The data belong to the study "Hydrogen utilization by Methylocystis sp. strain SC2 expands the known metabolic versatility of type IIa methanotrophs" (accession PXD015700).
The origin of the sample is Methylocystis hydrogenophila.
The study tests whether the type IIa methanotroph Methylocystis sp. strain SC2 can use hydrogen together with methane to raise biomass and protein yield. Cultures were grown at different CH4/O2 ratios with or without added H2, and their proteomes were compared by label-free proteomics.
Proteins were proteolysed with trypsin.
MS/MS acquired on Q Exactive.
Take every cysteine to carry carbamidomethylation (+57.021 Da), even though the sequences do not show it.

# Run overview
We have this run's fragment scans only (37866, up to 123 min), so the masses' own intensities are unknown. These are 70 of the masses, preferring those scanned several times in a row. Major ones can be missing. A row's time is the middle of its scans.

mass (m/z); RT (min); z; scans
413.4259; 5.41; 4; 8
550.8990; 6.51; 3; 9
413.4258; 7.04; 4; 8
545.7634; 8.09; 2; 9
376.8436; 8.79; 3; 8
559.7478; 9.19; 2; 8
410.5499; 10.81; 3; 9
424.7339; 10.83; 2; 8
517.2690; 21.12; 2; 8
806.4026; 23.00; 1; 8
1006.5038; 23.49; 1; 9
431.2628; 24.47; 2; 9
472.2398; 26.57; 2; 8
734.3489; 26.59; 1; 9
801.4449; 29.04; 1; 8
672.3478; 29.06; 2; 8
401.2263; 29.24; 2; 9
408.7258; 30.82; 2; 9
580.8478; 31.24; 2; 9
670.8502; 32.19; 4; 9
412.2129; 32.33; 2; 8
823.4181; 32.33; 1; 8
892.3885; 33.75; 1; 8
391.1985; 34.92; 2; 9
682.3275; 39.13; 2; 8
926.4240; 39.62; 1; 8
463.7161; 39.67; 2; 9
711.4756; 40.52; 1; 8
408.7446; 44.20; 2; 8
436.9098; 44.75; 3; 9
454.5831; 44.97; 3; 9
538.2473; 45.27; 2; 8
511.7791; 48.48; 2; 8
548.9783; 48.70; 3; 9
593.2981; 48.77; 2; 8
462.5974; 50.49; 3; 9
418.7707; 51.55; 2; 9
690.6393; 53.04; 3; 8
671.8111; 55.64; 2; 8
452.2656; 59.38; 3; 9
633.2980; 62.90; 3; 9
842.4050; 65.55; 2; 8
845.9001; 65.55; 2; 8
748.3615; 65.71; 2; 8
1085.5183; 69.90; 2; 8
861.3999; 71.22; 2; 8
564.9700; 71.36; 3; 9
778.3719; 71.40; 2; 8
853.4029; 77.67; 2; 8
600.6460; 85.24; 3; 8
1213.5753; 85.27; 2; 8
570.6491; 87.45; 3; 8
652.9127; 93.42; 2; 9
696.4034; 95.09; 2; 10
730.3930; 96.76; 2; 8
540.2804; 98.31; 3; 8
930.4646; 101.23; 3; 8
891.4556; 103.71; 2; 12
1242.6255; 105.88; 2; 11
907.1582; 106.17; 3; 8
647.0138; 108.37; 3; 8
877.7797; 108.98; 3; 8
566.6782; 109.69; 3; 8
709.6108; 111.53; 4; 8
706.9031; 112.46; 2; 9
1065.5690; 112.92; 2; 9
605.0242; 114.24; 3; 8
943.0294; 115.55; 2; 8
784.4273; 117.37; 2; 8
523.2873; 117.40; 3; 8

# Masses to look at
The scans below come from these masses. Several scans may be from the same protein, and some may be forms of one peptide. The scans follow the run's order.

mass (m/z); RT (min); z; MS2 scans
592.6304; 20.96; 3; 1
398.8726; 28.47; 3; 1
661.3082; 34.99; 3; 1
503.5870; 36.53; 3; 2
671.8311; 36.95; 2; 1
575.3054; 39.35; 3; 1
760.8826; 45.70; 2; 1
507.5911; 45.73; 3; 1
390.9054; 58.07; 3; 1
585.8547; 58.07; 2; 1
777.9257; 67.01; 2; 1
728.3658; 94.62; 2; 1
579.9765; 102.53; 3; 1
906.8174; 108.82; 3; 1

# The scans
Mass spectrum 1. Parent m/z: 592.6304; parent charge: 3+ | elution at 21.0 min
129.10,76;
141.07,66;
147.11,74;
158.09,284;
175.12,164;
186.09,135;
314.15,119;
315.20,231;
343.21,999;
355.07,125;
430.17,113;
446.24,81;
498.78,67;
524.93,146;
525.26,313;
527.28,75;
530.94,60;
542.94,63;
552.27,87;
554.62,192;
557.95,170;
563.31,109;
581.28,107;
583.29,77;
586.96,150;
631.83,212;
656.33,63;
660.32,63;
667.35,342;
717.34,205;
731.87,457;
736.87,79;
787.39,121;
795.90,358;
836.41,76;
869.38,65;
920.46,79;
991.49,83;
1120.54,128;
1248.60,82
Fragment assignments: 158.09 [a2], 175.12 [y1], 186.09 [b2], 314.15 [b3], 343.21 [y3], 498.78 [y9^2+], 530.94 [y14^3+], 554.62 [y15^3+], 563.31 [y10^2+], 586.96 [precursor-NH3^3+], 631.83 [y11^2+], 656.33 [y6], 667.35 [y12^2+], 717.34 [b13^2+], 731.87 [y13^2+], 787.39 [y14-NH3^2+], 795.90 [y14^2+]
Likeliest peptide: NAQEAHEAIRPTDPAR (prob. 99%)
Source protein: DNA topoisomerase 1 (topA, A0A3G8M1L3, Methylocystis rosea)

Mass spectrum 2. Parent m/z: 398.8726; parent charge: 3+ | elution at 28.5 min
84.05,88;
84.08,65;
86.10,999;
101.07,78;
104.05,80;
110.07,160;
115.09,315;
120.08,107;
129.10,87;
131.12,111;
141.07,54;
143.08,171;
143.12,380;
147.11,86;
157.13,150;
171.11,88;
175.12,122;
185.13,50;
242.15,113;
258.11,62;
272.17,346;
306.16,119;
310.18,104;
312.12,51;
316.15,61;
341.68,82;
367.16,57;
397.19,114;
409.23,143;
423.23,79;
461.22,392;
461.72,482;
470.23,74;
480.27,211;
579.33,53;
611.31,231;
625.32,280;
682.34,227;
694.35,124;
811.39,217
Fragment assignments: 84.05 [imm. E-H2O], 86.10 [imm. L/I], 101.07 [imm. Q], 104.05 [imm. M], 110.07 [imm. H], 115.09 [a2], 143.08 [b2], 157.13 [int(AI-CO)], 175.12 [y1], 185.13 [int(AI)], 242.15 [int(IQ)], 258.11 [int(QE)], 272.17 [y2], 306.16 [y5^2+], 341.68 [y6^2+], 397.19 [y7-H2O^2+], 409.23 [y3], 461.22 [y8-H2O^2+], 461.72 [y8-NH3^2+], 470.23 [y8^2+], 480.27 [y4], 611.31 [y5], 682.34 [y6], 811.39 [y7]
Likeliest peptide: AAIQEAMAHPR (prob. 99%)
Source protein: DNA topoisomerase 1 (topA, A0A3G8M1L3, Methylocystis rosea)

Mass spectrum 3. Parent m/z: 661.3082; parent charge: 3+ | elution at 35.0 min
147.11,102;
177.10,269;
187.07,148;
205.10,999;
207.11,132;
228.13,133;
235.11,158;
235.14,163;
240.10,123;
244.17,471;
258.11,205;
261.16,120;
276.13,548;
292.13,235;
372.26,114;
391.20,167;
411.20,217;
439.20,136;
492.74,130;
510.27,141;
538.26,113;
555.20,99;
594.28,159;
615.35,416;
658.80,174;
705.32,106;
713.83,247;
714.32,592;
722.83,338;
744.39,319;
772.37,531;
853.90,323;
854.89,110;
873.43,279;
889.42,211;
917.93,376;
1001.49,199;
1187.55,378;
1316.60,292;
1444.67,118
Fragment assignments: 147.11 [y1], 177.10 [a2], 187.07 [int(EG)], 205.10 [b2], 207.11 [int(AY-CO)], 228.13 [int(VQ)], 235.11 [int(AY)], 240.10 [int(QE-H2O)], 244.17 [y2], 258.11 [int(QE)], 276.13 [b3], 292.13 [int(GAY)], 372.26 [y3], 391.20 [int(YVQ)], 411.20 [a4], 439.20 [b4], 492.74 [y9-NH3^2+], 510.27 [a5], 538.26 [b5], 594.28 [y11^2+], 615.35 [y6], 658.80 [y12^2+], 713.83 [y13-H2O^2+], 714.32 [y13-NH3^2+], 722.83 [y13^2+], 744.39 [y7], 772.37 [y14^2+], 853.90 [y15^2+], 873.43 [y8], 889.42 [y16^2+], 917.93 [y17^2+], 1001.49 [y9], 1187.55 [y11], 1316.60 [y12], 1444.67 [y13]
Likeliest peptide: FGAYVQEGEQEEGGEKPK (prob. 99%)
Source protein: DNA topoisomerase 1 (topA, A0A3G8M1L3, Methylocystis rosea)

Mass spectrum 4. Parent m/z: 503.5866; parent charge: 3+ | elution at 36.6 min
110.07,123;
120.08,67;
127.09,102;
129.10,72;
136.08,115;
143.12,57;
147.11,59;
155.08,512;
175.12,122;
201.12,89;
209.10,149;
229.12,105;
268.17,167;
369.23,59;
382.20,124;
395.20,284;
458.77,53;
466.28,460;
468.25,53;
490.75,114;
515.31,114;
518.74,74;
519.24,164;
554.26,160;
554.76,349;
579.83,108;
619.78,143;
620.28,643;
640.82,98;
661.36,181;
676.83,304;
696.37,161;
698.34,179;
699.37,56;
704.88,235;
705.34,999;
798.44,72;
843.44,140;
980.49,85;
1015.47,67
Fragment assignments: 110.07 [imm. H], 120.08 [imm. F], 175.12 [y1], 201.12 [a2], 229.12 [b2], 369.23 [y3], 466.28 [y4], 490.75 [y8^2+], 640.82 [y11^2+], 696.37 [y6], 698.34 [y12^2+], 843.44 [y7], 980.49 [y8]
Likeliest peptide: IDATQHFTEPPPR (prob. 99%)
Source protein: DNA topoisomerase 1 (topA, A0A3G8M1L3, Methylocystis rosea)

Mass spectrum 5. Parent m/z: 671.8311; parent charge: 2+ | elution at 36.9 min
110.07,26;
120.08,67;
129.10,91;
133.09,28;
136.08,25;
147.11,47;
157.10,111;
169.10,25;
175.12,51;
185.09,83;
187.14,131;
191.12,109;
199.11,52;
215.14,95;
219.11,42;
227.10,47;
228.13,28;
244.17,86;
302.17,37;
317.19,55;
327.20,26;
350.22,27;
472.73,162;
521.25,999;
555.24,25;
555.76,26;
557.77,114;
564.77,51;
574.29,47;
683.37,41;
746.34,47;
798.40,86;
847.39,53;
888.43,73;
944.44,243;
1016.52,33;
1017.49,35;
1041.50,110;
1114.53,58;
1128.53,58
Fragment assignments: 157.10 [int(SP-CO)], 175.12 [y1], 185.09 [int(SP)], 187.14 [a2], 199.11 [int(PT)], 215.14 [b2], 302.17 [b3], 317.19 [y3], 472.73 [y10^2+], 521.25 [y11^2+], 555.76 [y12-H2O^2+], 564.77 [y12^2+], 574.29 [y6], 746.34 [y8], 847.39 [y9], 944.44 [y10], 1041.50 [y11], 1128.53 [y12]
Likeliest peptide: TLSPPTGDAADAAR (prob. 99%)
Source protein: DNA topoisomerase 1 (topA, A0A3G8M1L3, Methylocystis rosea)

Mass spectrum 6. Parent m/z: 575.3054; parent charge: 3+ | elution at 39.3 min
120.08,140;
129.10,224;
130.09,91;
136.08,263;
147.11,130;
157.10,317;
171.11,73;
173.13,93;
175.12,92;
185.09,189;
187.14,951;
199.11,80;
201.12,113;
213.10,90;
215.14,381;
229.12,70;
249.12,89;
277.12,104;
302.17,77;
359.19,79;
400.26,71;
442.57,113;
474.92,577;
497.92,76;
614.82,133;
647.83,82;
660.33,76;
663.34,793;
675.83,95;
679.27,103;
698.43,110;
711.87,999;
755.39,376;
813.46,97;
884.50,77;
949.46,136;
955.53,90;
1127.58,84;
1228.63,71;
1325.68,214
Relative to scan 5, this peptide measures about 381.25 Da heavier. Shared peaks include that scan's b2 and b3. Shifted by that mass: that scan's y3 to 698.43 (y7 here), y6 to 955.53 (y10 here), y8 to 1127.58 (y12 here), y9 to 1228.63 (y13 here), y10 to 1325.68 (y14 here).
Fragment assignments: 129.10 [y1-H2O], 130.09 [y1-NH3], 147.11 [y1], 157.10 [int(GV)], 171.11 [int(PT-CO)], 173.13 [int(LS-CO)], 185.09 [int(SP)], 187.14 [a2], 199.11 [int(PT)], 201.12 [int(LS)], 215.14 [b2], 302.17 [b3], 400.26 [y4], 474.92 [y15^3+], 614.82 [y13^2+], 663.34 [y14^2+], 698.43 [y7], 711.87 [y15^2+], 755.39 [y16^2+], 813.46 [y8], 884.50 [y9], 955.53 [y10], 1127.58 [y12], 1228.63 [y13], 1325.68 [y14]
Likeliest peptide: TLSPPTGDAADAARPGVK (prob. 99%)
Source protein: DNA topoisomerase 1 (topA, A0A3G8M1L3, Methylocystis rosea)

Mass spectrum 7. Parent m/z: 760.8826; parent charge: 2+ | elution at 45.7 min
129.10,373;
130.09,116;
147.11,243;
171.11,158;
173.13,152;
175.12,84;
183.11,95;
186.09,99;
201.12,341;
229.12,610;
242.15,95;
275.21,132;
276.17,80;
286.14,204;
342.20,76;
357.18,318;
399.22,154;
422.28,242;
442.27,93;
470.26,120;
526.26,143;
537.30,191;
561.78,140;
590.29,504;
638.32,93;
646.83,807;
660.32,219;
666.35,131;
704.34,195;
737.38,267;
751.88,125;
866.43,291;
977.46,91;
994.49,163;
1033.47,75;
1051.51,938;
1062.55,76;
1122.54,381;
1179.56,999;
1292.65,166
Fragment assignments: 129.10 [y1-H2O], 130.09 [y1-NH3], 147.11 [y1], 171.11 [int(IG)], 186.09 [int(GQ)], 201.12 [a2], 229.12 [b2], 242.15 [int(IGA)], 275.21 [y2], 276.17 [int(FK)], 286.14 [int(DIG)], 342.20 [b3], 357.18 [int(DIGA)], 399.22 [b4], 422.28 [y3], 442.27 [a5], 470.26 [b5], 526.26 [y9^2+], 537.30 [y4], 561.78 [y10^2+], 590.29 [y11^2+], 638.32 [b7-NH3], 646.83 [y12^2+], 666.35 [y5], 704.34 [y13^2+], 737.38 [y6], 751.88 [precursor-H2O^2+], 866.43 [y7], 977.46 [y8-NH3], 994.49 [y8], 1051.51 [y9], 1122.54 [y10], 1179.56 [y11], 1292.65 [y12]
Likeliest peptide: LDIGAGQEAEDFKK (prob. 99%)
Source protein: DNA topoisomerase 1 (topA, A0A3G8M1L3, Methylocystis rosea)

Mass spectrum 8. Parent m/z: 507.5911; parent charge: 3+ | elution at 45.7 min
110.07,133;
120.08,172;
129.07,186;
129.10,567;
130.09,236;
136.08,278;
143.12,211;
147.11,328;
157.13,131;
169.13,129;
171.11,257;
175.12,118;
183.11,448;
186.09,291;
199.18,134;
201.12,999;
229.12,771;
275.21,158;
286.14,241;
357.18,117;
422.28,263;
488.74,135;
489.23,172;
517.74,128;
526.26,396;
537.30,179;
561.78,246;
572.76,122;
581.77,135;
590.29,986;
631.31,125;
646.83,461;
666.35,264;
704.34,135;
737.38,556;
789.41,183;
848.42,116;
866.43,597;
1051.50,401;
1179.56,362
Same neutral mass as scan 7, in a different charge state and at about the same time. The peaks in common include scan 7's y7, y9, y9^2+, y10^2+, y11, y11^2+, y12^2+ and y13^2+.
Fragment assignments: 120.08 [imm. F], 129.07 [int(GA)], 129.10 [y1-H2O], 130.09 [y1-NH3], 143.12 [int(IG-CO)], 147.11 [y1], 171.11 [int(IG)], 186.09 [int(GQ)], 201.12 [a2], 229.12 [b2], 275.21 [y2], 286.14 [int(DIG)], 357.18 [int(DIGA)], 422.28 [y3], 488.74 [y8-H2O^2+], 489.23 [y8-NH3^2+], 517.74 [y9-NH3^2+], 526.26 [y9^2+], 537.30 [y4], 561.78 [y10^2+], 581.77 [y11-NH3^2+], 590.29 [y11^2+], 646.83 [y12^2+], 666.35 [y5], 704.34 [y13^2+], 737.38 [y6], 848.42 [y7-H2O], 866.43 [y7], 1051.50 [y9], 1179.56 [y11]
Likeliest peptide: LDIGAGQEAEDFKK (prob. 99%)
Source protein: DNA topoisomerase 1 (topA, A0A3G8M1L3, Methylocystis rosea)

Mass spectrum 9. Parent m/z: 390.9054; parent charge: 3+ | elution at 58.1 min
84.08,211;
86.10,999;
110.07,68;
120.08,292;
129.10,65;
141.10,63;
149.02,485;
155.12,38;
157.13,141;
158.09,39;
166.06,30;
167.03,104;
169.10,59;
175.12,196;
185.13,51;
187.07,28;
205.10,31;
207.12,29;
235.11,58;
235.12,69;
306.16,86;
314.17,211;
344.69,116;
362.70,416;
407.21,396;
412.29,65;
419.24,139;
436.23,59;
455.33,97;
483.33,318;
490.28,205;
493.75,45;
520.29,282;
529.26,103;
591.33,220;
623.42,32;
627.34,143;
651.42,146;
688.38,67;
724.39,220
Fragment assignments: 84.08 [imm. K-NH3], 86.10 [imm. L/I], 141.10 [b3-H2O^2+], 158.09 [y1-NH3], 169.10 [int(AP)], 175.12 [y1], 306.16 [y2], 344.69 [y6^2+], 407.21 [y3], 412.29 [b4], 455.33 [a5], 483.33 [b5], 520.29 [y4], 591.33 [y5], 623.42 [a7], 651.42 [b7], 688.38 [y6]
Likeliest peptide: KLGLAPAITMR (prob. 99%)
Source protein: DNA topoisomerase 1 (topA, A0A3G8M1L3, Methylocystis rosea)
Probably mixed in: LADFPHAPFR [z=3] - 185.13 [b2], 419.24 [y3], 490.28 [y4], 627.34 [y5], 724.39 [y6]

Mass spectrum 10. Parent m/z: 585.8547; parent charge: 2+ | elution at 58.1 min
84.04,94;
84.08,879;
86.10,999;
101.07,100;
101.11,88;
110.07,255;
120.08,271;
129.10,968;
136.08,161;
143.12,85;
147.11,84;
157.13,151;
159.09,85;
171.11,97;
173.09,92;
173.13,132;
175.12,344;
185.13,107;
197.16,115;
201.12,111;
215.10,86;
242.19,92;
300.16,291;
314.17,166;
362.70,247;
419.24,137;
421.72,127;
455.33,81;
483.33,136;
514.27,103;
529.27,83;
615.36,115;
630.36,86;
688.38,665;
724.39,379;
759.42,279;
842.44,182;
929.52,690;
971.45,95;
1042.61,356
The same neutral mass as scan 9, at another charge and at about the same time. The peaks in common include that scan's b5, y1 and y6.
Fragment assignments: 84.08 [imm. K-NH3], 86.10 [imm. L/I], 101.11 [a1], 175.12 [y1], 242.19 [b2], 455.33 [a5], 483.33 [b5], 514.27 [int(PAITM)], 688.38 [y6], 759.42 [y7], 929.52 [y9], 1042.61 [y10]
Likeliest peptide: KLGLAPAITMR (prob. 99%)
Source protein: DNA topoisomerase 1 (topA, A0A3G8M1L3, Methylocystis rosea)

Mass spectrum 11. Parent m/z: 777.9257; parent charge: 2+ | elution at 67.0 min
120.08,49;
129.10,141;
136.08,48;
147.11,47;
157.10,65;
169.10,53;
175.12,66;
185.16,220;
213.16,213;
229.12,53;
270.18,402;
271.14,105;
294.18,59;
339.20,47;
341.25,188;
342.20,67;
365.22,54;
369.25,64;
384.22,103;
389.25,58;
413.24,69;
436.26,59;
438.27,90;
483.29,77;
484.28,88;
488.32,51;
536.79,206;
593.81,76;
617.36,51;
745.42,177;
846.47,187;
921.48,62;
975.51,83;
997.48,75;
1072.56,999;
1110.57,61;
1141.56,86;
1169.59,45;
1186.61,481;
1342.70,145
Fragment assignments: 129.10 [int(GV-CO)], 157.10 [int(GV)], 175.12 [y1], 185.16 [a2], 213.16 [b2], 229.12 [int(EV)], 270.18 [b3], 271.14 [int(GVN)], 341.25 [a4], 369.25 [b4], 384.22 [int(LGVN)], 389.25 [y3], 483.29 [b5], 488.32 [y4], 536.79 [y10^2+], 593.81 [y11^2+], 617.36 [y5], 745.42 [y7], 846.47 [y8], 975.51 [y9], 1072.56 [y10], 1169.59 [y11-NH3], 1186.61 [y11], 1342.70 [y13]
Likeliest peptide: VLGVNPETGAEVTLR (prob. 99%)
Source protein: DNA topoisomerase 1 (topA, A0A3G8M1L3, Methylocystis rosea)

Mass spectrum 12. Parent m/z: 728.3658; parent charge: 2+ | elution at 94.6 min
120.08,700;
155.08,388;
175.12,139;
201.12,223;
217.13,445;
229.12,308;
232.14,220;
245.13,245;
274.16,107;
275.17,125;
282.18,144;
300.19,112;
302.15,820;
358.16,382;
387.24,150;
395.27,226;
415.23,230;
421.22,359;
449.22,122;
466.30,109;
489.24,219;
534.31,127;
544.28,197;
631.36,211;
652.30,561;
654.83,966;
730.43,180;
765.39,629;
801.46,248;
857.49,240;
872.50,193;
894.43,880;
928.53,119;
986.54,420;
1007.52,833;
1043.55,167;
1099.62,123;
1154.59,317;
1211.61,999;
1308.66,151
Fragment assignments: 120.08 [imm. F], 155.08 [int(PG)], 175.12 [y1], 217.13 [a2], 232.14 [y2], 245.13 [b2], 274.16 [a3], 302.15 [b3], 415.23 [int(PGFL)], 421.22 [a4], 449.22 [b4], 489.24 [y4], 544.28 [int(PGFLE)], 652.30 [y5], 654.83 [y11^2+], 765.39 [y6], 894.43 [y7], 1007.52 [y8], 1154.59 [y9], 1211.61 [y10], 1308.66 [y11]
Likeliest peptide: FPGFLELYQEGR (prob. 99%)
Source protein: DNA topoisomerase 1 (topA, A0A3G8M1L3, Methylocystis rosea)
Probably mixed in: IDEINAAVGWLAGK [z=2] - 229.12 [b2], 275.17 [y3], 358.16 [b3], 631.36 [y6], 730.43 [y7], 801.46 [y8], 872.50 [y9], 986.54 [y10], 1099.62 [y11]

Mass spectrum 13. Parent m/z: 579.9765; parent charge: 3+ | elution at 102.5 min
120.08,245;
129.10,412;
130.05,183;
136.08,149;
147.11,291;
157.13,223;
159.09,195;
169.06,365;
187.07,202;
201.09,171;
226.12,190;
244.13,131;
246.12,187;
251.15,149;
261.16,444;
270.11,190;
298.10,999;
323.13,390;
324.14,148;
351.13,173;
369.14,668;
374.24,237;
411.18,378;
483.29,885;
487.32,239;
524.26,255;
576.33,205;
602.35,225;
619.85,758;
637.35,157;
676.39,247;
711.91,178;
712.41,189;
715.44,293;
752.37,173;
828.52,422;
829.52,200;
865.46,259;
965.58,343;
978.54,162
Fragment assignments: 129.10 [y1-H2O], 147.11 [y1], 159.09 [imm. W], 169.06 [b2-H2O], 187.07 [b2], 201.09 [int(EA)], 244.13 [y2-NH3], 251.15 [int(HL)], 261.16 [y2], 298.10 [b3-H2O], 324.14 [int(WH)], 369.14 [b4-H2O], 374.24 [y3], 411.18 [int(SWH)], 483.29 [y8^2+], 487.32 [y4], 524.26 [int(ISWH)], 576.33 [y9^2+], 602.35 [y5], 619.85 [y10^2+], 676.39 [y11^2+], 711.91 [y12^2+], 712.41 [y12^2+ iso1], 715.44 [y6], 828.52 [y7], 965.58 [y8]
Likeliest peptide: EGEAISWHLLDILNK (prob. 99%)
Source protein: DNA topoisomerase 1 (topA, A0A3G8M1L3, Methylocystis rosea)

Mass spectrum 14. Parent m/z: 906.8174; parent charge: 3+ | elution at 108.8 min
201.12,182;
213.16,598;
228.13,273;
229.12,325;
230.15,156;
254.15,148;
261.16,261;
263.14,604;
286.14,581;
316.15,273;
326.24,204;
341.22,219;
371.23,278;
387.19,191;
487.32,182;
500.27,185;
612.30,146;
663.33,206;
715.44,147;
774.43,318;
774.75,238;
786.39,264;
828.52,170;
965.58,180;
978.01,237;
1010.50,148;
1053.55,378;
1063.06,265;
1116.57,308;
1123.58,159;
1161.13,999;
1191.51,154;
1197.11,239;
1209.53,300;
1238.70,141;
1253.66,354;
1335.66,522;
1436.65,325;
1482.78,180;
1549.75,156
Compared with scan 13, the neutral mass is about 980.52 Da heavier. The peaks in common include scan 13's y2, y4, y6, y7 and y8.
Fragment assignments: 213.16 [b2], 261.16 [y2], 326.24 [b3], 341.22 [int(ILN)], 487.32 [y4], 715.44 [y6], 828.52 [y7], 965.58 [y8], 1053.55 [y18^2+], 1116.57 [b20^2+], 1197.11 [y21^2+], 1238.70 [y10], 1253.66 [y22^2+]
Likeliest peptide: VILATDPDREGEAISWHLLDILNK (prob. 90%)
Source protein: DNA topoisomerase 1 (topA, A0A3G8M1L3, Methylocystis rosea)

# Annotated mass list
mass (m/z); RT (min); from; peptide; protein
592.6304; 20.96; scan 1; NAQEAHEAIRPTDPAR; topA
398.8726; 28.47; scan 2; AAIQEAMAHPR; topA
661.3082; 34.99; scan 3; FGAYVQEGEQEEGGEKPK; topA
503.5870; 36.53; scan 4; IDATQHFTEPPPR; topA
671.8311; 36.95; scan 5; TLSPPTGDAADAAR; topA
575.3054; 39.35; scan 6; TLSPPTGDAADAARPGVK; topA
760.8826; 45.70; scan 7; LDIGAGQEAEDFKK; topA
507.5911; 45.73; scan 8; LDIGAGQEAEDFKK; topA
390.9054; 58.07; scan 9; KLGLAPAITMR; topA
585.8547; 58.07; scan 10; KLGLAPAITMR; topA
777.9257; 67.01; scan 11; VLGVNPETGAEVTLR; topA
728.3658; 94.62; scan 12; FPGFLELYQEGR; topA
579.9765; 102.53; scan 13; EGEAISWHLLDILNK; topA
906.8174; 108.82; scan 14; VILATDPDREGEAISWHLLDILNK; topA

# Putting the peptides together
- Scans 1, 2, 3, 4, 5, 6, 7, 8, 9, 10, 11, 12, 13 and 14: 12 peptides of DNA topoisomerase 1 (topA, A0A3G8M1L3, Methylocystis rosea). These scans cover residues 75-98, 118-128, 222-235, 272-282, 345-360, 421-432, 457-469, 636-668 and 672-689 of its 973 residues.